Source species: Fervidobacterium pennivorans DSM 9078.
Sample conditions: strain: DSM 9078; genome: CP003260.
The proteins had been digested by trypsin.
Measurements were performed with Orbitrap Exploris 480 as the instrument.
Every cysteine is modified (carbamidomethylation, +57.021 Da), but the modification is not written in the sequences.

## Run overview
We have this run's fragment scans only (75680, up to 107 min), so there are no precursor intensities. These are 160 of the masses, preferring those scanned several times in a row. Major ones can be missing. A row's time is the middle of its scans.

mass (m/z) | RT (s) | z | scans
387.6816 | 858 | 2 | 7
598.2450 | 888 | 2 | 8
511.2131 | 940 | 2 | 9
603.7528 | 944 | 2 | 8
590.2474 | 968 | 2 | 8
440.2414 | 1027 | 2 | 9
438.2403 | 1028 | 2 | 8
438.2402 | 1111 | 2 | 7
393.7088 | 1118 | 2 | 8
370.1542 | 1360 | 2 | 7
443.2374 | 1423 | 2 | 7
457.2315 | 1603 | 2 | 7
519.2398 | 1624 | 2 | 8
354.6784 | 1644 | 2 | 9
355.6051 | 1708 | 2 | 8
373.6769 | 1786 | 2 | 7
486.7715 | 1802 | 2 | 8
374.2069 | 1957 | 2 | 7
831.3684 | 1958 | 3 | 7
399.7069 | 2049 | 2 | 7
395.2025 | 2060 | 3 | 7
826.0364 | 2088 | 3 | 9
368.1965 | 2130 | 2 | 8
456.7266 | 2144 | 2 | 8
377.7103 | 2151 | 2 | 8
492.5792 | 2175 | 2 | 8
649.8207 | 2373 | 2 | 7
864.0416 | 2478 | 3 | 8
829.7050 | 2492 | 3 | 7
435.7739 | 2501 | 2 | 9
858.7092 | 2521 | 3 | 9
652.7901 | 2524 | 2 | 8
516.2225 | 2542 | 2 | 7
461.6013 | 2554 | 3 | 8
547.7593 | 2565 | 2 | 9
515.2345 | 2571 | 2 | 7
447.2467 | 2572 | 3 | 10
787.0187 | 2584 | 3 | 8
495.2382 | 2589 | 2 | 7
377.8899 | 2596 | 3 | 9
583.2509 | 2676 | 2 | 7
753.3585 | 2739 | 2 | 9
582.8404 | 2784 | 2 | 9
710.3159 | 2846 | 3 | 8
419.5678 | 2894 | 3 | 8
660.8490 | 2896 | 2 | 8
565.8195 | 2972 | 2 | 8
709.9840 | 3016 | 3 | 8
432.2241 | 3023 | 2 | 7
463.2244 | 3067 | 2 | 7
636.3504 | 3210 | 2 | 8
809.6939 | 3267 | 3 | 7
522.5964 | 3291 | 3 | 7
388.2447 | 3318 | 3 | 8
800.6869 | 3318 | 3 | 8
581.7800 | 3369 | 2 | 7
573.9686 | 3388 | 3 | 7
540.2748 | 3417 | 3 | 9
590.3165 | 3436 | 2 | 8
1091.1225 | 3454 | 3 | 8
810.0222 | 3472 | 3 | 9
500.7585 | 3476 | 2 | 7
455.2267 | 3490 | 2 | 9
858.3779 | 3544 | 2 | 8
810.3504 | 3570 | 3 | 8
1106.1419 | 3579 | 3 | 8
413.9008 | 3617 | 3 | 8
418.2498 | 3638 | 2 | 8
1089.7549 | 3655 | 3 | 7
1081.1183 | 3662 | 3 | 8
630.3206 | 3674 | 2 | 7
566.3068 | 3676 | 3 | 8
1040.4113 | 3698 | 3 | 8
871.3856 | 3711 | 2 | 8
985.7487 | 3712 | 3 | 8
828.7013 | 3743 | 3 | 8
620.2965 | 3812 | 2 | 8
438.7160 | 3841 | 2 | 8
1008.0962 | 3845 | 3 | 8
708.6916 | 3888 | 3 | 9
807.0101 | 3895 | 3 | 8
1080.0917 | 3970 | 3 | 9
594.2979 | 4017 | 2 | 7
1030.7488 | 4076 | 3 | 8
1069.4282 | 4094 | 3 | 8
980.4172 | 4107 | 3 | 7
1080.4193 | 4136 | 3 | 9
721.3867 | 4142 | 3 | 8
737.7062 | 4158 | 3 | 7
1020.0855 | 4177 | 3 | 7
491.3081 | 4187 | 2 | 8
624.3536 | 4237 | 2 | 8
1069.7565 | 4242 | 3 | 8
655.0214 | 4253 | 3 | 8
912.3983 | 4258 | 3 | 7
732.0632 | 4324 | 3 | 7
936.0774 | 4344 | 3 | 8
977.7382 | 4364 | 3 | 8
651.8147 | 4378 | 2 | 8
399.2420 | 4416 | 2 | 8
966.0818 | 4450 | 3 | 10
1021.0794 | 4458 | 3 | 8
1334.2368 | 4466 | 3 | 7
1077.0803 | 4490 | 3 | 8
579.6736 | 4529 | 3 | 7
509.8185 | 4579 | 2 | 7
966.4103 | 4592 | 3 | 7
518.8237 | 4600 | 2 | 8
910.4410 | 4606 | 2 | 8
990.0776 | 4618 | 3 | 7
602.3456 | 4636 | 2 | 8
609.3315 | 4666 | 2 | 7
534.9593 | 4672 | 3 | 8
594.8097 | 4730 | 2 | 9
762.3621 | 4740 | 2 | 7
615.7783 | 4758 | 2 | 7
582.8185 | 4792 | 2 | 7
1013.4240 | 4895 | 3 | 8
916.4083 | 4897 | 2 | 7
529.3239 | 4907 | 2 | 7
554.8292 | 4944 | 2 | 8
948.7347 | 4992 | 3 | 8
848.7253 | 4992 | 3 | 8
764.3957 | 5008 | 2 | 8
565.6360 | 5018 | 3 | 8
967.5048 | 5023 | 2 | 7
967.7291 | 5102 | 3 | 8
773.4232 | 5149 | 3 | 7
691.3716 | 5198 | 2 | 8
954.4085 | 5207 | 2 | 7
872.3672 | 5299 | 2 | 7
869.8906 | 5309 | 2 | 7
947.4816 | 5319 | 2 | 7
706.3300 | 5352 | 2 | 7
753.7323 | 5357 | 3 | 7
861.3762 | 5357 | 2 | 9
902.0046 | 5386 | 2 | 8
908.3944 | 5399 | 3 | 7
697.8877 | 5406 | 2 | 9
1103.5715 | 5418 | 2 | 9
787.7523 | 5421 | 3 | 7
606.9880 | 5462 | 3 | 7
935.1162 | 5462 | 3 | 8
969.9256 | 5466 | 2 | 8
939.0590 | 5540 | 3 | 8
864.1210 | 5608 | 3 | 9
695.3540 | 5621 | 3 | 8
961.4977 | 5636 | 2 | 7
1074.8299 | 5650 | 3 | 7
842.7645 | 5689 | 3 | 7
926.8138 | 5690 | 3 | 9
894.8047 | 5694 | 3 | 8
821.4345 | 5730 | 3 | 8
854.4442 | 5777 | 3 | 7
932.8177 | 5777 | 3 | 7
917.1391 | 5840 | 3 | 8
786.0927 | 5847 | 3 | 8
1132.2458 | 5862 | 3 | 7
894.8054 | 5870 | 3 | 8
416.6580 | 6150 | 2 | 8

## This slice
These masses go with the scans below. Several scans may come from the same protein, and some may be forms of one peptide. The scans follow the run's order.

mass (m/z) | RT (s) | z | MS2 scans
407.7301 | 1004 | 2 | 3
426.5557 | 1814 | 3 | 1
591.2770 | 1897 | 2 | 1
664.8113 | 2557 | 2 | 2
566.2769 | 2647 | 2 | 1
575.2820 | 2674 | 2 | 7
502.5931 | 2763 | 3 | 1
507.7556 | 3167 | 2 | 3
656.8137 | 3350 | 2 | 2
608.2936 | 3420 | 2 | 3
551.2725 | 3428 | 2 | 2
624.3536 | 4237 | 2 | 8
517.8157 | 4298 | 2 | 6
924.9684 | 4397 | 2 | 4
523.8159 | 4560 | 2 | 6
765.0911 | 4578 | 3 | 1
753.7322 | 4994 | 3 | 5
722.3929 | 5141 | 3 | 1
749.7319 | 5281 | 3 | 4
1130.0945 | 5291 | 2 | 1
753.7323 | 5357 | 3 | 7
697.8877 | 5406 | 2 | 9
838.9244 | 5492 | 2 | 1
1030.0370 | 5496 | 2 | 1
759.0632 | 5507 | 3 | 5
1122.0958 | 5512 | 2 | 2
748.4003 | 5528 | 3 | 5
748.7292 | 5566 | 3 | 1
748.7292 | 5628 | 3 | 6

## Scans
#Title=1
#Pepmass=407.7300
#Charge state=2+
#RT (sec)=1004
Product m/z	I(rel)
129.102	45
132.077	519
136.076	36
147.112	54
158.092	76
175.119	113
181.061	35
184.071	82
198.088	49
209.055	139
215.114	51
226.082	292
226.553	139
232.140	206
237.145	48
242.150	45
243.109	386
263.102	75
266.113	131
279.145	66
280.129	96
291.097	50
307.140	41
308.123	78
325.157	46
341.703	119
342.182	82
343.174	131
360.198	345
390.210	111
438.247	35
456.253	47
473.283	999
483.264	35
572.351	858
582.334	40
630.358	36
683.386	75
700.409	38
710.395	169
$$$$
Assignment: NQVLQGR
Confidence: almost certain
Protein: ABC-type dipeptide transport system, periplasmic component (Ferpe_1462, H9UDD8)
Assignments: 158.092 -> y1-NH3 | 175.119 -> y1 | 215.114 -> a2 | 226.082 -> b2-NH3 | 232.140 -> y2 | 237.145 -> y4²⁺ | 242.150 -> LQ internal | 243.109 -> b2 | 343.174 -> y3-NH3 | 360.198 -> y3 | 456.253 -> y4-NH3 | 473.283 -> y4 | 572.351 -> y5 | 683.386 -> y6-NH3 | 700.409 -> y6

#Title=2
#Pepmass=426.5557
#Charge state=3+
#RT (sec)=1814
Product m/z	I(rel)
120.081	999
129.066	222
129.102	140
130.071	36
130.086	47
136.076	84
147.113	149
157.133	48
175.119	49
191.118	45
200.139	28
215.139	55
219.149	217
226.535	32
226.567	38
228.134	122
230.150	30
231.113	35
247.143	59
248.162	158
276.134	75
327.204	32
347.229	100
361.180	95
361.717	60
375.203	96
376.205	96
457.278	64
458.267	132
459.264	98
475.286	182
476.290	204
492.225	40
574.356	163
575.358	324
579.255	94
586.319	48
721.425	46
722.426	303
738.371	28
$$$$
Assignment: KTIGEGLSMGER
Confidence: highly likely
Protein: ABC-type dipeptide transport system, periplasmic component (Ferpe_1462, H9UDD8)
Assignments: 175.119 -> y1 | 230.150 -> b2 | 361.180 -> y3 | 492.225 -> y4 | 579.255 -> y5 | 586.319 -> b6

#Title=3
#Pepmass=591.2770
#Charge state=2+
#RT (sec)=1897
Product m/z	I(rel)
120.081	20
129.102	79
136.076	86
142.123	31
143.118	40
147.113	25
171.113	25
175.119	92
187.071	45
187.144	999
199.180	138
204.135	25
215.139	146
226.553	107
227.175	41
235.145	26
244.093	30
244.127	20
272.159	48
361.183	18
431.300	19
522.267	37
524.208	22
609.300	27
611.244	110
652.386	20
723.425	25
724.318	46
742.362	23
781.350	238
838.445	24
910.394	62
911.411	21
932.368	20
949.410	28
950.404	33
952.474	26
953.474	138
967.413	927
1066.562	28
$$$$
Assignment: TIGEGLSM(diox)GER
Confidence: highly likely
Protein: ABC-type dipeptide transport system, periplasmic component (Ferpe_1462, H9UDD8)
Assignments: 143.118 -> IG-CO internal | 171.113 -> IG internal | 175.119 -> y1 | 187.071 -> GE internal | 187.144 -> a2 | 215.139 -> b2 | 244.093 -> GEG internal | 272.159 -> b3 | 361.183 -> y3 | 524.208 -> y4 | 611.244 -> y5 | 781.350 -> y7 | 910.394 -> y8 | 949.410 -> y9-H2O | 967.413 -> y9

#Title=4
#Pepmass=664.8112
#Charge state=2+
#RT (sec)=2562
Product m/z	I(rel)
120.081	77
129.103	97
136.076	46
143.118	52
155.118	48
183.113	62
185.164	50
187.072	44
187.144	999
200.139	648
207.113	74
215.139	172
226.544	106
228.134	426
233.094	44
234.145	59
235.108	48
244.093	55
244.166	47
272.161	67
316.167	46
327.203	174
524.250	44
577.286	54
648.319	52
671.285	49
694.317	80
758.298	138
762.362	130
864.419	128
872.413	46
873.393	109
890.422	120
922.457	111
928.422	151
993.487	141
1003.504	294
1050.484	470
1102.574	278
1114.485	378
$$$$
Compared with scan 3, this peptide measures about 147.07 Da heavier. Recurring here: scan 3's b2 and b3. Shifted by that mass: scan 3's y4 to 671.285 (y5 here), y7 to 928.422 (y8 here), y9 to 1114.485 (y10 here).
Assignment: TIGEGLSM(ox)GERY
Confidence: highly likely
Protein: ABC-type dipeptide transport system, periplasmic component (Ferpe_1462, H9UDD8)
Assignments: 136.076 -> Imm-Y | 187.144 -> a2 | 215.139 -> b2 | 244.093 -> GEG internal | 244.166 -> a3 | 272.161 -> b3 | 524.250 -> y4 | 671.285 -> y5 | 694.317 -> y6-CH4SO | 864.419 -> y8-CH4SO | 928.422 -> y8 | 1050.484 -> y10-CH4SO | 1114.485 -> y10

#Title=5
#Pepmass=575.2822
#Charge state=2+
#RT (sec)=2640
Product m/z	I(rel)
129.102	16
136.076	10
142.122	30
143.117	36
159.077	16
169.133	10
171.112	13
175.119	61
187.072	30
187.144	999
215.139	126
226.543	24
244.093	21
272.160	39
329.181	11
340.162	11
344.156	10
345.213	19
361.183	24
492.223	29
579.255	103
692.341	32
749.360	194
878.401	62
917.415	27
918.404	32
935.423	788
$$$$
Compared with scan 3, this peptide measures about 31.99 Da lighter. Recurring here: scan 3's b2, b3, y1 and y3. Moved by the same mass: that scan's y4 to 492.223, y5 to 579.255, y7 to 749.360, y8 to 878.401, y9 to 935.423.
Assignment: TIGEGLSMGER
Confidence: almost certain
Protein: ABC-type dipeptide transport system, periplasmic component (Ferpe_1462, H9UDD8)
Assignments: 143.117 -> IG-CO internal | 159.077 -> GE-CO internal | 171.112 -> IG internal | 175.119 -> y1 | 187.072 -> GE internal | 187.144 -> a2 | 215.139 -> b2 | 244.093 -> GEG internal | 272.160 -> b3 | 344.156 -> y3-NH3 | 361.183 -> y3 | 492.223 -> y4 | 579.255 -> y5 | 692.341 -> y6 | 749.360 -> y7 | 878.401 -> y8 | 917.415 -> y9-H2O | 918.404 -> y9-NH3 | 935.423 -> y9

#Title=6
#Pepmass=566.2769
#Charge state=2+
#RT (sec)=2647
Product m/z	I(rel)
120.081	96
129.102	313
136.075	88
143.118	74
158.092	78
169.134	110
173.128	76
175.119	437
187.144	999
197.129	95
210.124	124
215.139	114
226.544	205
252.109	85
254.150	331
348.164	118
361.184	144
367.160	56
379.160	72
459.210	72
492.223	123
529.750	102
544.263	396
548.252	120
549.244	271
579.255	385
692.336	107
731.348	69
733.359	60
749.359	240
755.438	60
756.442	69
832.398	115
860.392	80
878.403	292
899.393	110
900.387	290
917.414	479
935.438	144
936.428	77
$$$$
Assignment: TIGE(-h2o)GLSMGER
Confidence: less likely
Protein: ABC-type dipeptide transport system, periplasmic component (Ferpe_1462, H9UDD8), if the peptide is right
Assignments: 158.092 -> y1-NH3 | 175.119 -> y1 | 187.144 -> a2 | 197.129 -> b2-H2O | 215.139 -> b2 | 254.150 -> b3-H2O | 361.184 -> y3 | 459.210 -> y9²⁺ | 492.223 -> y4 | 579.255 -> y5 | 692.336 -> y6 | 731.348 -> y7-H2O | 749.359 -> y7 | 860.392 -> y8 | 900.387 -> y9-NH3 | 917.414 -> y9

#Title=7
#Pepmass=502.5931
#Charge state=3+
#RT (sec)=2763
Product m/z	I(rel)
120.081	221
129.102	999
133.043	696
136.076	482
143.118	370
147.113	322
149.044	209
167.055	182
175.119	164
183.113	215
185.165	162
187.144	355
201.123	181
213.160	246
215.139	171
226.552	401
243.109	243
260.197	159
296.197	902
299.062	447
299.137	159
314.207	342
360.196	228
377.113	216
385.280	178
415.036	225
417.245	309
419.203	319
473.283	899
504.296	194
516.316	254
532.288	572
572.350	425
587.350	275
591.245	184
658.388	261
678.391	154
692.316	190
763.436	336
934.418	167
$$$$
Against scan 1, this peptide measures about 691.31 Da heavier. Shared peaks include scan 1's y1, y3, y4 and y5. Moved by the same mass: scan 1's b2 to 934.418 (b7 here).
Assignment: RDFICNQVLQGR
Confidence: almost certain
Protein: ABC-type dipeptide transport system, periplasmic component (Ferpe_1462, H9UDD8)
Assignments: 120.081 -> Imm-F | 133.043 -> Imm-C(cam) | 175.119 -> y1 | 360.196 -> y3 | 419.203 -> b3 | 473.283 -> y4 | 532.288 -> b4 | 572.350 -> y5 | 692.316 -> b5 | 934.418 -> b7

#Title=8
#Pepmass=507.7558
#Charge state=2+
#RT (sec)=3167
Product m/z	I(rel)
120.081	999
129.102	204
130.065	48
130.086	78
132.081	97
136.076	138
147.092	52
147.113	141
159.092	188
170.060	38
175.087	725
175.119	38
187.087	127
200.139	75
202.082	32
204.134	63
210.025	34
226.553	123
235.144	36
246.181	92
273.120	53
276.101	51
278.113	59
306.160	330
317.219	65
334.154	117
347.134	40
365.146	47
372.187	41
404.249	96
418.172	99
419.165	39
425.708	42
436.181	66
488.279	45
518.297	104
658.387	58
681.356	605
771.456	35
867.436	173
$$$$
Assignment: FWYNSAVK
Confidence: almost certain
Protein: ABC-type dipeptide transport system, periplasmic component (Ferpe_1462, H9UDD8)
Assignments: 120.081 -> Imm-F | 129.102 -> y1-H2O | 130.086 -> y1-NH3 | 136.076 -> Imm-Y | 147.113 -> y1 | 159.092 -> Imm-W | 202.082 -> NS internal | 246.181 -> y2 | 273.120 -> NSA internal | 278.113 -> YN internal | 306.160 -> a2 | 317.219 -> y3 | 334.154 -> b2 | 347.134 -> YNS-H2O internal | 365.146 -> YNS internal | 372.187 -> NSAV internal | 404.249 -> y4 | 425.708 -> y7-NH3²⁺ | 436.181 -> YNSA internal | 518.297 -> y5 | 681.356 -> y6 | 867.436 -> y7

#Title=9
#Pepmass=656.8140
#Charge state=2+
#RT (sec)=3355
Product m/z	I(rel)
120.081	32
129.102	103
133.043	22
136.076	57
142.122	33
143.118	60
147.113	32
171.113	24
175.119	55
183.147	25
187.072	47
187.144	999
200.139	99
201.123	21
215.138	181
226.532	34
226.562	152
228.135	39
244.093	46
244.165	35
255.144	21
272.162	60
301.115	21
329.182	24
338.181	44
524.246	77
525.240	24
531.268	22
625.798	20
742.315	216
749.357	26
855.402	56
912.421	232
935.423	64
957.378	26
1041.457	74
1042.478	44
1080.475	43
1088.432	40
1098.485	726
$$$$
Relative to scan 4, the neutral mass is about 15.99 Da lighter. The peaks in common include scan 4's b2, b3 and y4. Shifted by that mass: scan 4's y8 to 912.421, y10 to 1098.485.
Assignment: TIGEGLSMGERY
Confidence: almost certain
Protein: ABC-type dipeptide transport system, periplasmic component (Ferpe_1462, H9UDD8)
Assignments: 136.076 -> Imm-Y | 143.118 -> IG-CO internal | 171.113 -> IG internal | 187.072 -> GE internal | 187.144 -> a2 | 201.123 -> LS internal | 215.138 -> b2 | 244.093 -> GEG internal | 244.165 -> a3 | 272.162 -> b3 | 338.181 -> y2 | 524.246 -> y4 | 742.315 -> y6 | 855.402 -> y7 | 912.421 -> y8 | 1041.457 -> y9 | 1080.475 -> y10-H2O | 1098.485 -> y10

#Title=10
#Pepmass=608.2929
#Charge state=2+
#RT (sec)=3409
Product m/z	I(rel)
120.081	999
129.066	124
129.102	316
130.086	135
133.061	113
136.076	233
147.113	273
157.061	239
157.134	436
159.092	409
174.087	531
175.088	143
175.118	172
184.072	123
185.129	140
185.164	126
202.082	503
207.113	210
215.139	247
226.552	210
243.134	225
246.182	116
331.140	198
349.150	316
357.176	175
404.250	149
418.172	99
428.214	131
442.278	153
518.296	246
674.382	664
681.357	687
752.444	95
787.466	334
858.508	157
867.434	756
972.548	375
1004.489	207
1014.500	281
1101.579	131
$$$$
Against scan 8, this peptide measures about 201.07 Da heavier. The peaks in common include scan 8's y1, y2, y4, y5, y6 and y7.
Assignment: NSFWYNSAVK
Confidence: almost certain
Protein: ABC-type dipeptide transport system, periplasmic component (Ferpe_1462, H9UDD8)
Assignments: 120.081 -> Imm-F | 129.102 -> y1-H2O | 130.086 -> y1-NH3 | 136.076 -> Imm-Y | 147.113 -> y1 | 159.092 -> Imm-W | 174.087 -> a2 | 184.072 -> b2-H2O | 202.082 -> b2 | 246.182 -> y2 | 331.140 -> b3-H2O | 349.150 -> b3 | 404.250 -> y4 | 518.296 -> y5 | 681.357 -> y6 | 867.434 -> y7 | 1014.500 -> y8

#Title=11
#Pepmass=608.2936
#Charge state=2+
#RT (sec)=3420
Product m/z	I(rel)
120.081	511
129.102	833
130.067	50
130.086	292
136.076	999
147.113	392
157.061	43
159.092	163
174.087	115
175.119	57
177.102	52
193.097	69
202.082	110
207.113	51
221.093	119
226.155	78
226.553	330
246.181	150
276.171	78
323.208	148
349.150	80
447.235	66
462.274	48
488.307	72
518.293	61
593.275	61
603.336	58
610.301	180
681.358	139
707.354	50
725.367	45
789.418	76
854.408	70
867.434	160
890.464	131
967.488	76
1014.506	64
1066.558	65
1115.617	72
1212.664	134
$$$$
Same precursor as scan 10 and at about the same time. Recurring here: scan 10's b2, b3, y1, y2, y5, y6, y7 and y8.
Assignment: NSFWYNSAVK
Confidence: almost certain
Protein: ABC-type dipeptide transport system, periplasmic component (Ferpe_1462, H9UDD8)
Assignments: 120.081 -> Imm-F | 129.102 -> y1-H2O | 130.086 -> y1-NH3 | 136.076 -> Imm-Y | 147.113 -> y1 | 159.092 -> Imm-W | 174.087 -> a2 | 202.082 -> b2 | 246.181 -> y2 | 349.150 -> b3 | 518.293 -> y5 | 681.358 -> y6 | 867.434 -> y7 | 1014.506 -> y8

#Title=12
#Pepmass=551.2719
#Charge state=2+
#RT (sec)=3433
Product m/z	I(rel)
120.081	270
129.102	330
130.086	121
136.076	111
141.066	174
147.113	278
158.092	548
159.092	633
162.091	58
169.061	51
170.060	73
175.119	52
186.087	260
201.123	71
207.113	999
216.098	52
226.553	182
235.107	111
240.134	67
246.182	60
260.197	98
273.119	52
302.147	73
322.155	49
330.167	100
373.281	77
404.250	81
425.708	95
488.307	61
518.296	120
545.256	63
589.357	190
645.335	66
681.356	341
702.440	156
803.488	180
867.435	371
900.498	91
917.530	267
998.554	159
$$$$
Against scan 8, the neutral mass is about 87.03 Da heavier. The peaks in common include scan 8's y1, y2, y4, y5, y6 and y7.
Assignment: SFWYNSAVK
Confidence: almost certain
Protein: ABC-type dipeptide transport system, periplasmic component (Ferpe_1462, H9UDD8)
Assignments: 120.081 -> Imm-F | 129.102 -> y1-H2O | 130.086 -> y1-NH3 | 136.076 -> Imm-Y | 147.113 -> y1 | 159.092 -> Imm-W | 207.113 -> a2 | 235.107 -> b2 | 246.182 -> y2 | 273.119 -> NSA internal | 404.250 -> y4 | 425.708 -> y7-NH3²⁺ | 518.296 -> y5 | 681.356 -> y6 | 867.435 -> y7

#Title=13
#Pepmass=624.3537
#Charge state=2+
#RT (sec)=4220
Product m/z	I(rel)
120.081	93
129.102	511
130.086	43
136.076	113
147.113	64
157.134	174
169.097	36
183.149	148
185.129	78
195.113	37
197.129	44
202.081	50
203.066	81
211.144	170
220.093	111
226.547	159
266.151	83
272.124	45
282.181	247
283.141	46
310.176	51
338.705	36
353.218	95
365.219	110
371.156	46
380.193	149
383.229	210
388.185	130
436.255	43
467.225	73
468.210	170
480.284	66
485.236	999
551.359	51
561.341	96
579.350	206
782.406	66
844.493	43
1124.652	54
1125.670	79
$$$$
Assignment: AIPLATPVPPANS
Confidence: almost certain
Protein: ABC-type dipeptide transport system, periplasmic component (Ferpe_1462, H9UDD8)
Assignments: 157.134 -> a2 | 169.097 -> PA internal | 183.149 -> IP-CO internal | 185.129 -> b2 | 195.113 -> PP internal | 197.129 -> PV internal | 202.081 -> y2-H2O | 203.066 -> y2-NH3 | 211.144 -> IP internal | 220.093 -> y2 | 266.151 -> PPA internal | 282.181 -> b3 | 283.141 -> PAN internal | 365.219 -> VPPA internal | 371.156 -> y4-NH3 | 380.193 -> PPAN internal | 383.229 -> PLAT internal | 388.185 -> y4 | 467.225 -> y5-H2O | 468.210 -> y5-NH3 | 480.284 -> PLATP internal | 485.236 -> y5 | 579.350 -> PLATPV internal | 782.406 -> y8 | 1124.652 -> b12-H2O

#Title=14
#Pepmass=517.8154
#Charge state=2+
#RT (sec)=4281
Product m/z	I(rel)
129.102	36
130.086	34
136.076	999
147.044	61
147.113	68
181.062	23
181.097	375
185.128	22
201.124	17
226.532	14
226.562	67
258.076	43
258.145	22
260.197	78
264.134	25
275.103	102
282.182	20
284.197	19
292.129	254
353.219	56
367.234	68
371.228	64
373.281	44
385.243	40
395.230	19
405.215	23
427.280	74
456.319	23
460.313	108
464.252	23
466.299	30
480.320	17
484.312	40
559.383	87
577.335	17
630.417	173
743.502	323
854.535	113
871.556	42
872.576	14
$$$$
Assignment: YQLAVSLLK
Confidence: almost certain
Protein: ABC-type dipeptide transport system, periplasmic component (Ferpe_1462, H9UDD8)
Assignments: 129.102 -> y1-H2O | 130.086 -> y1-NH3 | 136.076 -> Imm-Y | 147.113 -> y1 | 185.128 -> LA internal | 201.124 -> SL internal | 258.145 -> AVS internal | 260.197 -> y2 | 264.134 -> a2 | 275.103 -> b2-NH3 | 284.197 -> LAV internal | 292.129 -> b2 | 371.228 -> LAVS internal | 373.281 -> y3 | 405.215 -> b3 | 427.280 -> y8-H2O²⁺ | 460.313 -> y4 | 559.383 -> y5 | 630.417 -> y6 | 743.502 -> y7 | 854.535 -> y8-NH3 | 871.556 -> y8

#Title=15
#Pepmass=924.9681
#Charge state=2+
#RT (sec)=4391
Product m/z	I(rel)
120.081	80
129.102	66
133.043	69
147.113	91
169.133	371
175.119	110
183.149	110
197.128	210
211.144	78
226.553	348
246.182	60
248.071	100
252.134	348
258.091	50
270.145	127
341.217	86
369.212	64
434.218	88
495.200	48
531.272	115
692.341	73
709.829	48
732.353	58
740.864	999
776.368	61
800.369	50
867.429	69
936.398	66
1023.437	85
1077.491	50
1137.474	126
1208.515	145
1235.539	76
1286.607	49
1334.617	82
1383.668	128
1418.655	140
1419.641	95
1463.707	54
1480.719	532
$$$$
Compared with scan 11, the neutral mass is about 633.35 Da heavier. The peaks in common include scan 11's y1, y2 and y7.
Assignment: ATPVPPANSFWYNSAVK
Confidence: highly likely
Protein: ABC-type dipeptide transport system, periplasmic component (Ferpe_1462, H9UDD8)
Assignments: 120.081 -> Imm-F | 129.102 -> y1-H2O | 147.113 -> y1 | 169.133 -> PV-CO internal | 197.128 -> PV internal | 246.182 -> y2 | 252.134 -> b3-H2O | 270.145 -> b3 | 341.217 -> a4 | 369.212 -> b4 | 692.341 -> y12²⁺ | 732.353 -> y13-NH3²⁺ | 740.864 -> y13²⁺ | 867.429 -> y7 | 1286.607 -> y11 | 1383.668 -> y12 | 1463.707 -> y13-NH3 | 1480.719 -> y13

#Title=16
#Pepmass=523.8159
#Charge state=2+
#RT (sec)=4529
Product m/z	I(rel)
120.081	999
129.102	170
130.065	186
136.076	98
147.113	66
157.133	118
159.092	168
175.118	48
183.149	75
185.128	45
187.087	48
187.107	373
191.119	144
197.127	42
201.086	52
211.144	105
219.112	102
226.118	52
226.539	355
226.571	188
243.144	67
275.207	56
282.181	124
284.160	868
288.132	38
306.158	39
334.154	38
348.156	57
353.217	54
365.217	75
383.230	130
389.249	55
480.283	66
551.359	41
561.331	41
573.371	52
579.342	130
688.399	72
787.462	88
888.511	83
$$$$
Compared with scan 13, the neutral mass is about 201.08 Da lighter. Shared peaks include that scan's b2 and b3. Shifted by that mass: that scan's y4 to 187.107 (y2 here), y5 to 284.160 (y3 here).
Assignment: AIPLATPVPPA
Confidence: almost certain
Protein: ABC-type dipeptide transport system, periplasmic component (Ferpe_1462, H9UDD8)
Assignments: 157.133 -> a2 | 185.128 -> b2 | 187.107 -> y2 | 282.181 -> b3 | 284.160 -> y3 | 365.217 -> y4-H2O | 383.230 -> y4 | 480.283 -> y5

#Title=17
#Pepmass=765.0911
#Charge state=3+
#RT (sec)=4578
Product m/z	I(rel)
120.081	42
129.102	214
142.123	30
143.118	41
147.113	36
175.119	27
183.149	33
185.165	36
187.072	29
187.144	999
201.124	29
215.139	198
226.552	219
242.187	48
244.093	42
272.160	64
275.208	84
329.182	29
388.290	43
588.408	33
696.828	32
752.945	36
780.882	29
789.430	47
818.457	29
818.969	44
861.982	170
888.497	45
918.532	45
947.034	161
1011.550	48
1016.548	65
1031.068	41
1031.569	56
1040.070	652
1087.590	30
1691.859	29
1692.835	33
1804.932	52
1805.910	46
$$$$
Assignment: TIGEGLSMGERYQLAVSLLKK
Confidence: almost certain
Protein: ABC-type dipeptide transport system, periplasmic component (Ferpe_1462, H9UDD8)
Assignments: 129.102 -> y1-H2O | 147.113 -> y1 | 187.072 -> GE internal | 187.144 -> a2 | 201.124 -> LS internal | 215.139 -> b2 | 242.187 -> LK internal | 244.093 -> GEG internal | 272.160 -> b3 | 275.208 -> y2 | 388.290 -> y3 | 588.408 -> y5 | 752.945 -> y13²⁺ | 861.982 -> y15²⁺ | 918.532 -> y16²⁺ | 947.034 -> y17²⁺ | 1011.550 -> y18²⁺ | 1031.068 -> y19-H2O²⁺ | 1031.569 -> y19-H2O²⁺ isotope | 1040.070 -> y19²⁺

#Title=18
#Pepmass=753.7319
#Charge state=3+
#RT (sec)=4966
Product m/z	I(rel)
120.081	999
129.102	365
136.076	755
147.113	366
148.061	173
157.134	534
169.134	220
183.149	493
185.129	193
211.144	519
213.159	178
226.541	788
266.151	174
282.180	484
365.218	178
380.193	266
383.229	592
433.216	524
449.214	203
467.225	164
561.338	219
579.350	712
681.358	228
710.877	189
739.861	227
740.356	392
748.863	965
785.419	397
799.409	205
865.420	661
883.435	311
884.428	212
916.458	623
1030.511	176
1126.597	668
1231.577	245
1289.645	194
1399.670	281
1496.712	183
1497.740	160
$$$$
Assignment: AIPLATPVPPANSFW(ox)YNSAVK
Confidence: about even
Protein: ABC-type dipeptide transport system, periplasmic component (Ferpe_1462, H9UDD8), if the peptide is right
Assignments: 120.081 -> Imm-F | 129.102 -> y1-H2O | 136.076 -> Imm-Y | 147.113 -> y1 | 157.134 -> a2 | 183.149 -> IP-CO internal | 185.129 -> b2 | 211.144 -> IP internal | 266.151 -> PPA internal | 282.180 -> b3 | 365.218 -> VPPA internal | 380.193 -> PPAN internal | 383.229 -> PLAT internal | 433.216 -> y7-H2O²⁺ | 467.225 -> PPANS internal | 579.350 -> PLATPV internal | 681.358 -> y6 | 739.861 -> y13-H2O²⁺ | 740.356 -> y13-NH3²⁺ | 748.863 -> y13²⁺ | 865.420 -> y7-H2O | 883.435 -> y7 | 1030.511 -> y8 | 1231.577 -> y10 | 1399.670 -> y12 | 1496.712 -> y13

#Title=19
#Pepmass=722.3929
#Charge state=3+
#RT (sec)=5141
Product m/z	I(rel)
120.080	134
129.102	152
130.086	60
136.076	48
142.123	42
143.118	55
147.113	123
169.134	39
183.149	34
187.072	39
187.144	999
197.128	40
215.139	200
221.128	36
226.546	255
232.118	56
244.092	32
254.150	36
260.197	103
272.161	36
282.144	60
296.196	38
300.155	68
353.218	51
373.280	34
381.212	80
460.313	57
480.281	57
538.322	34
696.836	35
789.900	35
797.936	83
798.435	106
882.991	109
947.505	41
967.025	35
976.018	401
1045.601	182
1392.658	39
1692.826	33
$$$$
Compared with scan 17, the neutral mass is about 128.09 Da lighter. Recurring here: that scan's b2, b3 and y1. Moved by the same mass, divided by the ion's charge: scan 17's y3 to 260.197 (y2 here), y5 to 460.313 (y4 here), y15²⁺ to 797.936 (y14²⁺ here), y17²⁺ to 882.991 (y16²⁺ here), y18²⁺ to 947.505 (y17²⁺ here).
Assignment: TIGEGLSMGERYQLAVSLLK
Confidence: highly likely
Protein: ABC-type dipeptide transport system, periplasmic component (Ferpe_1462, H9UDD8)
Assignments: 129.102 -> y1-H2O | 130.086 -> y1-NH3 | 136.076 -> Imm-Y | 147.113 -> y1 | 187.072 -> GE internal | 187.144 -> y3²⁺ | 197.128 -> b2-H2O | 215.139 -> b2 | 244.092 -> GEG internal | 254.150 -> b3-H2O | 260.197 -> y2 | 272.161 -> b3 | 282.144 -> IGE-H2O internal | 300.155 -> IGE internal | 373.280 -> y3 | 460.313 -> y4 | 797.936 -> y14²⁺ | 798.435 -> y14²⁺ isotope | 882.991 -> y16²⁺ | 947.505 -> y17²⁺ | 976.018 -> y18²⁺

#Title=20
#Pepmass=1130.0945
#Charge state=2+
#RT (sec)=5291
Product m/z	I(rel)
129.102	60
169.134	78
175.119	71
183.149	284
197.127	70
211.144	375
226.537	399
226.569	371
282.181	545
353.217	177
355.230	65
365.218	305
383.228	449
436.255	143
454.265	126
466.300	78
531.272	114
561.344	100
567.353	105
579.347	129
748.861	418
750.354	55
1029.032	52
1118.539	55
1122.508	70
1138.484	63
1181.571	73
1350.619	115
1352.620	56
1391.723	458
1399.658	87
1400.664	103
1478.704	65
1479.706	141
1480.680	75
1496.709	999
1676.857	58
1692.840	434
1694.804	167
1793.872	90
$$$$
Assignment: AIPLATPVPPANSFW(ox)YNSAVK
Confidence: less likely
Protein: ABC-type dipeptide transport system, periplasmic component (Ferpe_1462, H9UDD8), if the peptide is right
Assignments: 129.102 -> y1-H2O | 282.181 -> b3 | 365.218 -> VPPA internal | 383.228 -> PLAT internal | 466.300 -> b5 | 567.353 -> b6 | 579.347 -> PLATPV internal | 748.861 -> y13²⁺ | 1029.032 -> y19-H2O²⁺ | 1399.658 -> y12 | 1400.664 -> y12 isotope | 1478.704 -> y13-H2O | 1479.706 -> y13-NH3 | 1496.709 -> y13 | 1692.840 -> y15 | 1793.872 -> y16

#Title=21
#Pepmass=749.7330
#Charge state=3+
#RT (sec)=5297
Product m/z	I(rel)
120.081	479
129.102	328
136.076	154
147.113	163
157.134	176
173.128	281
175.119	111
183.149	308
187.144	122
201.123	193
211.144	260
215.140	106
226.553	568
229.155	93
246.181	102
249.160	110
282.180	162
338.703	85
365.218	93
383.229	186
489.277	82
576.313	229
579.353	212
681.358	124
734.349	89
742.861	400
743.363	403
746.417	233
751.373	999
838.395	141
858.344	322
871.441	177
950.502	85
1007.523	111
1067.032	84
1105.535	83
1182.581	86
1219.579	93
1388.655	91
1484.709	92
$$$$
Assignment: AIPLATPVPPANSFW(kyn)YNSAVK
Confidence: about even
Protein: ABC-type dipeptide transport system, periplasmic component (Ferpe_1462, H9UDD8), if the peptide is right
Assignments: 120.081 -> Imm-F | 129.102 -> y1-H2O | 136.076 -> Imm-Y | 147.113 -> y1 | 157.134 -> a2 | 229.155 -> y2-NH3 | 246.181 -> y2 | 282.180 -> b3 | 365.218 -> VPPA internal | 383.229 -> PLAT internal | 576.313 -> PVPPAN internal | 579.353 -> PLATPV internal | 681.358 -> y6 | 734.349 -> y13-NH3²⁺ | 742.861 -> y13²⁺ | 743.363 -> y13²⁺ isotope | 871.441 -> y7 | 1105.535 -> y9 | 1219.579 -> y10 | 1484.709 -> y13

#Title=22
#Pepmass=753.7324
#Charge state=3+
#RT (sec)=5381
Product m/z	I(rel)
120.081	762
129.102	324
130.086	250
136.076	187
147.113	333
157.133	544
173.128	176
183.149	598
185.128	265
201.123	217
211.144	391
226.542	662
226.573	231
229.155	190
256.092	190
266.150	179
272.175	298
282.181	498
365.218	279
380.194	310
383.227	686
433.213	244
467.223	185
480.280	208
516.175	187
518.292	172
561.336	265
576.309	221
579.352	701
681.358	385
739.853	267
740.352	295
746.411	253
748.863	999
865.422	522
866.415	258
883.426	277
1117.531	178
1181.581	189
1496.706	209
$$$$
Assignment: AIPLATPVPPANSFW(ox)YNSAVK
Confidence: about even
Protein: ABC-type dipeptide transport system, periplasmic component (Ferpe_1462, H9UDD8), if the peptide is right
Assignments: 120.081 -> Imm-F | 129.102 -> y1-H2O | 130.086 -> y1-NH3 | 136.076 -> Imm-Y | 147.113 -> y1 | 157.133 -> a2 | 183.149 -> IP-CO internal | 185.128 -> b2 | 211.144 -> IP internal | 229.155 -> y2-NH3 | 266.150 -> PPA internal | 282.181 -> b3 | 365.218 -> VPPA internal | 380.194 -> PPAN internal | 383.227 -> PLAT internal | 433.213 -> y7-H2O²⁺ | 467.223 -> PPANS internal | 480.280 -> PLATP internal | 518.292 -> y5 | 576.309 -> PVPPAN internal | 579.352 -> PLATPV internal | 681.358 -> y6 | 739.853 -> y13-H2O²⁺ | 740.352 -> y13-NH3²⁺ | 748.863 -> y13²⁺ | 865.422 -> y7-H2O | 866.415 -> y7-NH3 | 883.426 -> y7 | 1117.531 -> y9 | 1496.706 -> y13

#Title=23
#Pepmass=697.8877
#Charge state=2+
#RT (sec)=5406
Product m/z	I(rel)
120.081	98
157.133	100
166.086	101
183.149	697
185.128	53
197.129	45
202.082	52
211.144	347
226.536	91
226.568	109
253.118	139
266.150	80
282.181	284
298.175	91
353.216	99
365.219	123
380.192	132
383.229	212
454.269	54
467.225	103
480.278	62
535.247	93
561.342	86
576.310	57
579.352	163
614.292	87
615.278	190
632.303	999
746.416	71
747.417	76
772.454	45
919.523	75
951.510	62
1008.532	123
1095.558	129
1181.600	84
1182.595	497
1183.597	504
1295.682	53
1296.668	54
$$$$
Relative to scan 13, the neutral mass is about 147.07 Da heavier. The peaks in common include that scan's b2 and b3. Shifted by that mass: scan 13's y4 to 535.247 (y5 here), y5 to 632.303 (y6 here).
Assignment: AIPLATPVPPANSF
Confidence: highly likely
Protein: ABC-type dipeptide transport system, periplasmic component (Ferpe_1462, H9UDD8)
Assignments: 120.081 -> Imm-F | 157.133 -> a2 | 166.086 -> y1 | 185.128 -> b2 | 253.118 -> y2 | 266.150 -> PPA internal | 282.181 -> b3 | 298.175 -> TPV internal | 365.219 -> VPPA internal | 380.192 -> PPAN internal | 383.229 -> PLAT internal | 467.225 -> PPANS internal | 480.278 -> PLATP internal | 535.247 -> y5 | 576.310 -> PVPPAN internal | 579.352 -> PLATPV internal | 614.292 -> y6-H2O | 615.278 -> y6-NH3 | 632.303 -> y6

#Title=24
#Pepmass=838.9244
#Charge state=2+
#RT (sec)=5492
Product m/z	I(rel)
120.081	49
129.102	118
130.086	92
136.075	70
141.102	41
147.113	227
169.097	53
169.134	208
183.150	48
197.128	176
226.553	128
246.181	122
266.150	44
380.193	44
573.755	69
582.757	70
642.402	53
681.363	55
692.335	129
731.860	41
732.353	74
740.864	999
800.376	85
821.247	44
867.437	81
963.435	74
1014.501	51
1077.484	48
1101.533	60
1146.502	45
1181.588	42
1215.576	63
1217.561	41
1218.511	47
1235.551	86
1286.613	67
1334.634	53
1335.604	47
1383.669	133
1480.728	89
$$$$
Relative to scan 15, this peptide measures about 172.09 Da lighter. Recurring here: scan 15's y1, y2, y7, y11, y12, y12²⁺, y13 and y13²⁺. Shifted by that mass: scan 15's b4 to 197.128 (b2 here).
Assignment: PVPPANSFWYNSAVK
Confidence: almost certain
Protein: ABC-type dipeptide transport system, periplasmic component (Ferpe_1462, H9UDD8)
Assignments: 120.081 -> Imm-F | 129.102 -> y1-H2O | 130.086 -> y1-NH3 | 136.075 -> Imm-Y | 141.102 -> PA-CO internal | 147.113 -> y1 | 169.097 -> PA internal | 169.134 -> a2 | 197.128 -> b2 | 246.181 -> y2 | 266.150 -> PPA internal | 380.193 -> PPAN internal | 681.363 -> y6 | 692.335 -> y12²⁺ | 731.860 -> y13-H2O²⁺ | 732.353 -> y13-NH3²⁺ | 740.864 -> y13²⁺ | 867.437 -> y7 | 1014.501 -> y8 | 1101.533 -> y9 | 1215.576 -> y10 | 1286.613 -> y11 | 1383.669 -> y12 | 1480.728 -> y13

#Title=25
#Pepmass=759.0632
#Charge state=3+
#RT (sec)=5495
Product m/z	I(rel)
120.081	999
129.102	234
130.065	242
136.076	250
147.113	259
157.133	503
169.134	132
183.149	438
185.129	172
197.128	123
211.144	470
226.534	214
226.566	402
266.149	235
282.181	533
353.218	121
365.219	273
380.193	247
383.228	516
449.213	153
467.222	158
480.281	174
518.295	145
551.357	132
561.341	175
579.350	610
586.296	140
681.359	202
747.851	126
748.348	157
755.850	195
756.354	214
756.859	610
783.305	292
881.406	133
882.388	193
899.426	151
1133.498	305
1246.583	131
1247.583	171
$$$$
Assignment: AIPLATPVPPANSFW(diox)YNSAVK
Confidence: about even
Protein: ABC-type dipeptide transport system, periplasmic component (Ferpe_1462, H9UDD8), if the peptide is right
Assignments: 120.081 -> Imm-F | 129.102 -> y1-H2O | 136.076 -> Imm-Y | 147.113 -> y1 | 157.133 -> a2 | 169.134 -> PV-CO internal | 183.149 -> IP-CO internal | 185.129 -> b2 | 197.128 -> PV internal | 211.144 -> IP internal | 266.149 -> PPA internal | 282.181 -> b3 | 365.219 -> VPPA internal | 380.193 -> PPAN internal | 383.228 -> PLAT internal | 467.222 -> PPANS internal | 480.281 -> PLATP internal | 518.295 -> y5 | 579.350 -> PLATPV internal | 681.359 -> y6 | 747.851 -> y13-H2O²⁺ | 748.348 -> y13-NH3²⁺ | 756.859 -> y13²⁺ | 899.426 -> y7

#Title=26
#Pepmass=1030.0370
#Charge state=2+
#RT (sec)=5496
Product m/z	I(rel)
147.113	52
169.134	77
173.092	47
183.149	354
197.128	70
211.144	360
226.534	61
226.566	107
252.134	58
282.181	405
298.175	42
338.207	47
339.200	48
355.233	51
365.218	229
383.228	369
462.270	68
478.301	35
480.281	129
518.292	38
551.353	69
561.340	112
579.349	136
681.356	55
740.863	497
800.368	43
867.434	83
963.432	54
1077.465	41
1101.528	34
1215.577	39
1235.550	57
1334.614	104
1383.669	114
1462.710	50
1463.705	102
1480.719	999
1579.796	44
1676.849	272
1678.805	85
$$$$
Compared with scan 15, the neutral mass is about 210.14 Da heavier. Shared peaks include scan 15's y1, y7, y12, y13 and y13²⁺. Moved by the same mass: that scan's b3 to 480.281 (b5 here), b4 to 579.349 (b6 here).
Assignment: PLATPVPPANSFWYNSAVK
Confidence: almost certain
Protein: ABC-type dipeptide transport system, periplasmic component (Ferpe_1462, H9UDD8)
Assignments: 147.113 -> y1 | 169.134 -> PV-CO internal | 173.092 -> AT internal | 183.149 -> a2 | 197.128 -> PV internal | 211.144 -> b2 | 282.181 -> b3 | 298.175 -> TPV internal | 355.233 -> a4 | 365.218 -> b4-H2O | 383.228 -> b4 | 462.270 -> b5-H2O | 480.281 -> b5 | 518.292 -> y5 | 551.353 -> a6 | 561.340 -> b6-H2O | 579.349 -> b6 | 681.356 -> y6 | 740.863 -> y13²⁺ | 867.434 -> y7 | 1101.528 -> y9 | 1215.577 -> y10 | 1383.669 -> y12 | 1462.710 -> y13-H2O | 1463.705 -> y13-NH3 | 1480.719 -> y13 | 1579.796 -> y14 | 1676.849 -> y15

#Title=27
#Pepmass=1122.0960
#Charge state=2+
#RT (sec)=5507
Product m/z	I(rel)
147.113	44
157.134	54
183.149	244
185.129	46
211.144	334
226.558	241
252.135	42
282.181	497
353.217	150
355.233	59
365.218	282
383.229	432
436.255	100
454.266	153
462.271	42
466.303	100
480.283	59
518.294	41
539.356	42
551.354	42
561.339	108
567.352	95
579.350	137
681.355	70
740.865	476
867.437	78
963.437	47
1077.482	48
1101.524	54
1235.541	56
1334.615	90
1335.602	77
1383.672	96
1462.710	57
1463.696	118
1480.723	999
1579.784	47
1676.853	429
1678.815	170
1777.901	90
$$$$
Compared with scan 26, this peptide measures about 184.12 Da heavier. Recurring here: that scan's y5, y6, y7, y12, y13, y13²⁺, y14 and y15. Shifted by that mass: that scan's b3 to 466.303 (b5 here), b4 to 567.352 (b6 here).
Assignment: AIPLATPVPPANSFWYNSAVK
Confidence: almost certain
Protein: ABC-type dipeptide transport system, periplasmic component (Ferpe_1462, H9UDD8)
Assignments: 147.113 -> y1 | 157.134 -> a2 | 183.149 -> IP-CO internal | 185.129 -> b2 | 211.144 -> IP internal | 282.181 -> b3 | 365.218 -> VPPA internal | 383.229 -> PLAT internal | 462.271 -> PVPPA internal | 466.303 -> b5 | 480.283 -> PLATP internal | 518.294 -> y5 | 539.356 -> a6 | 567.352 -> b6 | 579.350 -> PLATPV internal | 681.355 -> y6 | 740.865 -> y13²⁺ | 867.437 -> y7 | 1383.672 -> y12 | 1462.710 -> y13-H2O | 1463.696 -> y13-NH3 | 1480.723 -> y13 | 1579.784 -> y14 | 1676.853 -> y15 | 1777.901 -> y16

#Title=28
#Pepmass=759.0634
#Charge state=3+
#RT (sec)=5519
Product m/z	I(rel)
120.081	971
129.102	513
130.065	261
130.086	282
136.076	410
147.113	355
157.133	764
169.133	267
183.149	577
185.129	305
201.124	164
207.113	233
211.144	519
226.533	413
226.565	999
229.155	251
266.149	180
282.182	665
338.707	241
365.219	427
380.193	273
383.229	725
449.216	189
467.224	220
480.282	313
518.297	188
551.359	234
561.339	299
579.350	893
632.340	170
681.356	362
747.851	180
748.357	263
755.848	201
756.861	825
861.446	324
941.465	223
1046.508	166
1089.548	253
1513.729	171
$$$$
Assignment: AIPLATPVPPANSFW(diox)YNSAVK
Confidence: about even
Protein: ABC-type dipeptide transport system, periplasmic component (Ferpe_1462, H9UDD8), if the peptide is right
Assignments: 120.081 -> Imm-F | 129.102 -> y1-H2O | 130.086 -> y1-NH3 | 136.076 -> Imm-Y | 147.113 -> y1 | 157.133 -> a2 | 185.129 -> b2 | 229.155 -> y2-NH3 | 266.149 -> PPA internal | 282.182 -> b3 | 365.219 -> VPPA internal | 380.193 -> PPAN internal | 383.229 -> PLAT internal | 467.224 -> PPANS internal | 480.282 -> PLATP internal | 518.297 -> y5 | 579.350 -> PLATPV internal | 681.356 -> y6 | 747.851 -> y13-H2O²⁺ | 748.357 -> y13-NH3²⁺ | 756.861 -> y13²⁺ | 1046.508 -> y8

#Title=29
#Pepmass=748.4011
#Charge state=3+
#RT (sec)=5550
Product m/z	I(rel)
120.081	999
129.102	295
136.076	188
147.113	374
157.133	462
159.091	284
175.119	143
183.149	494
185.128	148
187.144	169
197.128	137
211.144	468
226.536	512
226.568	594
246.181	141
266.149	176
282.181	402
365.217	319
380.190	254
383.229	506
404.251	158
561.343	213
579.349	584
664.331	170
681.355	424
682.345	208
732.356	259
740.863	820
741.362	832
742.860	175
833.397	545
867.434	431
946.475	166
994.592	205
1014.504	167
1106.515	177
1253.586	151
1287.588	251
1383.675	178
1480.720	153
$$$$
Same neutral mass as scan 27, at another charge. Recurring here: scan 27's b2, b3, y1, y6, y7, y12, y13 and y13²⁺.
Assignment: AIPLATPVPPANSFWYNSAVK
Confidence: almost certain
Protein: ABC-type dipeptide transport system, periplasmic component (Ferpe_1462, H9UDD8)
Assignments: 120.081 -> Imm-F | 129.102 -> y1-H2O | 136.076 -> Imm-Y | 147.113 -> y1 | 157.133 -> a2 | 159.091 -> Imm-W | 183.149 -> IP-CO internal | 185.128 -> b2 | 197.128 -> PV internal | 211.144 -> IP internal | 246.181 -> y2 | 266.149 -> PPA internal | 282.181 -> b3 | 365.217 -> VPPA internal | 380.190 -> PPAN internal | 383.229 -> PLAT internal | 404.251 -> y4 | 579.349 -> PLATPV internal | 664.331 -> y6-NH3 | 681.355 -> y6 | 732.356 -> y13-NH3²⁺ | 740.863 -> y13²⁺ | 741.362 -> y13²⁺ isotope | 867.434 -> y7 | 1014.504 -> y8 | 1383.675 -> y12 | 1480.720 -> y13

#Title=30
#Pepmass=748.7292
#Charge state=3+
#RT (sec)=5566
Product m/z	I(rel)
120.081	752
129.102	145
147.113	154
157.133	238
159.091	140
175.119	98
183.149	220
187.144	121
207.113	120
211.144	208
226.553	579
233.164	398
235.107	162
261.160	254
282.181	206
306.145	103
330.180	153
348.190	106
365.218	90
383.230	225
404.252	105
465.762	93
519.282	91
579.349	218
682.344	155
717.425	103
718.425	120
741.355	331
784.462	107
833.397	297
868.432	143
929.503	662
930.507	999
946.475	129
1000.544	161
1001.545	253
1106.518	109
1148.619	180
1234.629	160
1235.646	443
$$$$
Relative to scan 29, the neutral mass is about 0.98 Da heavier. The peaks in common include that scan's b3, y1 and y4. Shifted by that mass, divided by the ion's charge: that scan's y6 to 682.344, y7 to 868.432, y13²⁺ to 741.355.
Assignment: AIPLATPVPPANSFWYN(deam)SAVK
Confidence: highly likely
Protein: ABC-type dipeptide transport system, periplasmic component (Ferpe_1462, H9UDD8)
Assignments: 120.081 -> Imm-F | 129.102 -> y1-H2O | 147.113 -> y1 | 157.133 -> a2 | 159.091 -> Imm-W | 282.181 -> b3 | 365.218 -> VPPA internal | 383.230 -> PLAT internal | 404.252 -> y4 | 519.282 -> y5 | 579.349 -> PLATPV internal | 682.344 -> y6 | 741.355 -> y13²⁺ | 868.432 -> y7

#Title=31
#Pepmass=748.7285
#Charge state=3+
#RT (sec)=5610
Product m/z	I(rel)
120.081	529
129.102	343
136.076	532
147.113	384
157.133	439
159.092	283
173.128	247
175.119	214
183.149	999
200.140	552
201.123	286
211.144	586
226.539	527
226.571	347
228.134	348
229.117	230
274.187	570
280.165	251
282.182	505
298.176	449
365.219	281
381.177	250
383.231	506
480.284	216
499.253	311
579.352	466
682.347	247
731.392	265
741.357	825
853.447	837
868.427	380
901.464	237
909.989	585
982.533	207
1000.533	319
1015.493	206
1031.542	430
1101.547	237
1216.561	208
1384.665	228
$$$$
Same precursor as scan 30. Recurring here: scan 30's b3, y1, y6, y7 and y13²⁺.
Assignment: AIPLATPVPPANSFWYN(deam)SAVK
Confidence: more likely than not
Protein: ABC-type dipeptide transport system, periplasmic component (Ferpe_1462, H9UDD8), if the peptide is right
Assignments: 120.081 -> Imm-F | 129.102 -> y1-H2O | 136.076 -> Imm-Y | 147.113 -> y1 | 157.133 -> a2 | 159.092 -> Imm-W | 280.165 -> TPV-H2O internal | 282.182 -> b3 | 298.176 -> TPV internal | 365.219 -> VPPA internal | 383.231 -> PLAT internal | 480.284 -> PLATP internal | 579.352 -> PLATPV internal | 682.347 -> y6 | 741.357 -> y13²⁺ | 868.427 -> y7 | 1015.493 -> y8 | 1216.561 -> y10 | 1384.665 -> y12

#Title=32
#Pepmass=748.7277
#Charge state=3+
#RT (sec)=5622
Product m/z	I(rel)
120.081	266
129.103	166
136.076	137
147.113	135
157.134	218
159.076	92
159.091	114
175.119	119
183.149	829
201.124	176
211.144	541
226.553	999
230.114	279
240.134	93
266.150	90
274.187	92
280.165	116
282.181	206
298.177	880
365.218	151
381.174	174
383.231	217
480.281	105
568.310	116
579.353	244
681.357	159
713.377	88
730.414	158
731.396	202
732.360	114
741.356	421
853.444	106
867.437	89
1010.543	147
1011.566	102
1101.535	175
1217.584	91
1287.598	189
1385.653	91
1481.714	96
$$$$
The same precursor as scan 30. A modification may sit on another residue here, which would move the fragments between the two sites. Shared peaks include that scan's b3, y1 and y13²⁺.
Assignment: AIPLATPVPPAN(deam)SFWYNSAVK
Confidence: highly likely
Protein: ABC-type dipeptide transport system, periplasmic component (Ferpe_1462, H9UDD8)
Assignments: 120.081 -> Imm-F | 129.103 -> y1-H2O | 136.076 -> Imm-Y | 147.113 -> y1 | 157.134 -> a2 | 159.091 -> Imm-W | 266.150 -> PPA internal | 280.165 -> TPV-H2O internal | 282.181 -> b3 | 298.177 -> TPV internal | 365.218 -> VPPA internal | 381.174 -> PPAN(deam) internal | 383.231 -> PLAT internal | 480.281 -> PLATP internal | 579.353 -> PLATPV internal | 681.357 -> y6 | 741.356 -> y13²⁺ | 867.437 -> y7 | 1101.535 -> y9 | 1287.598 -> y11 | 1481.714 -> y13

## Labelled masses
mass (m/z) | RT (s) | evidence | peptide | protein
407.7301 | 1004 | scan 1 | NQVLQGR | ABC-type dipeptide transport system, periplasmic component (H9UDD8)
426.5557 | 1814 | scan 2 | KTIGEGLSMGER | ABC-type dipeptide transport system, periplasmic component (H9UDD8)
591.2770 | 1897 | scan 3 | TIGEGLSM(diox)GER | ABC-type dipeptide transport system, periplasmic component (H9UDD8)
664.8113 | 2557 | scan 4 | TIGEGLSM(ox)GERY | ABC-type dipeptide transport system, periplasmic component (H9UDD8)
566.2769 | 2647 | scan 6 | TIGE(-h2o)GLSMGER (only a guess) | ABC-type dipeptide transport system, periplasmic component (H9UDD8), if the peptide is right
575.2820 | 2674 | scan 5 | TIGEGLSMGER | ABC-type dipeptide transport system, periplasmic component (H9UDD8)
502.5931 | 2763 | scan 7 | RDFICNQVLQGR | ABC-type dipeptide transport system, periplasmic component (H9UDD8)
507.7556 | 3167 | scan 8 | FWYNSAVK | ABC-type dipeptide transport system, periplasmic component (H9UDD8)
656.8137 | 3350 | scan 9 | TIGEGLSMGERY | ABC-type dipeptide transport system, periplasmic component (H9UDD8)
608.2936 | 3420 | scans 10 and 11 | NSFWYNSAVK | ABC-type dipeptide transport system, periplasmic component (H9UDD8)
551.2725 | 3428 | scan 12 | SFWYNSAVK | ABC-type dipeptide transport system, periplasmic component (H9UDD8)
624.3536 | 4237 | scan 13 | AIPLATPVPPANS | ABC-type dipeptide transport system, periplasmic component (H9UDD8)
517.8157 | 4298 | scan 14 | YQLAVSLLK | ABC-type dipeptide transport system, periplasmic component (H9UDD8)
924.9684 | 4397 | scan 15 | ATPVPPANSFWYNSAVK | ABC-type dipeptide transport system, periplasmic component (H9UDD8)
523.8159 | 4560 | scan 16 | AIPLATPVPPA | ABC-type dipeptide transport system, periplasmic component (H9UDD8)
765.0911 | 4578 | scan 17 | TIGEGLSMGERYQLAVSLLKK | ABC-type dipeptide transport system, periplasmic component (H9UDD8)
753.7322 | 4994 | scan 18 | AIPLATPVPPANSFW(ox)YNSAVK (only a guess) | ABC-type dipeptide transport system, periplasmic component (H9UDD8), if the peptide is right
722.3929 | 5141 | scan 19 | TIGEGLSMGERYQLAVSLLK | ABC-type dipeptide transport system, periplasmic component (H9UDD8)
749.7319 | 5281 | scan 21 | AIPLATPVPPANSFW(kyn)YNSAVK (only a guess) | ABC-type dipeptide transport system, periplasmic component (H9UDD8), if the peptide is right
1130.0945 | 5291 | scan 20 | AIPLATPVPPANSFW(ox)YNSAVK (only a guess) | ABC-type dipeptide transport system, periplasmic component (H9UDD8), if the peptide is right
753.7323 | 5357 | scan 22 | AIPLATPVPPANSFW(ox)YNSAVK (only a guess) | ABC-type dipeptide transport system, periplasmic component (H9UDD8), if the peptide is right
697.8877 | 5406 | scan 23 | AIPLATPVPPANSF | ABC-type dipeptide transport system, periplasmic component (H9UDD8)
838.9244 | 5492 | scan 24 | PVPPANSFWYNSAVK | ABC-type dipeptide transport system, periplasmic component (H9UDD8)
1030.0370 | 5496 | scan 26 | PLATPVPPANSFWYNSAVK | ABC-type dipeptide transport system, periplasmic component (H9UDD8)
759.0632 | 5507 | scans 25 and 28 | AIPLATPVPPANSFW(diox)YNSAVK (only a guess) | ABC-type dipeptide transport system, periplasmic component (H9UDD8), if the peptide is right
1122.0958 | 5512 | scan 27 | AIPLATPVPPANSFWYNSAVK | ABC-type dipeptide transport system, periplasmic component (H9UDD8)
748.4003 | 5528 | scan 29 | AIPLATPVPPANSFWYNSAVK | ABC-type dipeptide transport system, periplasmic component (H9UDD8)
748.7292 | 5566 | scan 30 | AIPLATPVPPANSFWYN(deam)SAVK | ABC-type dipeptide transport system, periplasmic component (H9UDD8)
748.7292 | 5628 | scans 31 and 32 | AIPLATPVPPAN(deam)SFWYNSAVK | ABC-type dipeptide transport system, periplasmic component (H9UDD8)

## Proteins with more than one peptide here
- Scans 1, 2, 3, 4, 5, 7, 8, 9, 10, 11, 12, 13, 14, 15, 16, 17, 19, 23, 24, 26, 27, 29, 30 and 32: 18 peptides of ABC-type dipeptide transport system, periplasmic component (Ferpe_1462, H9UDD8). These scans cover residues 348-401 of its 604 residues. Scans 6, 18, 20, 21, 22, 25, 28 and 31 may belong here too.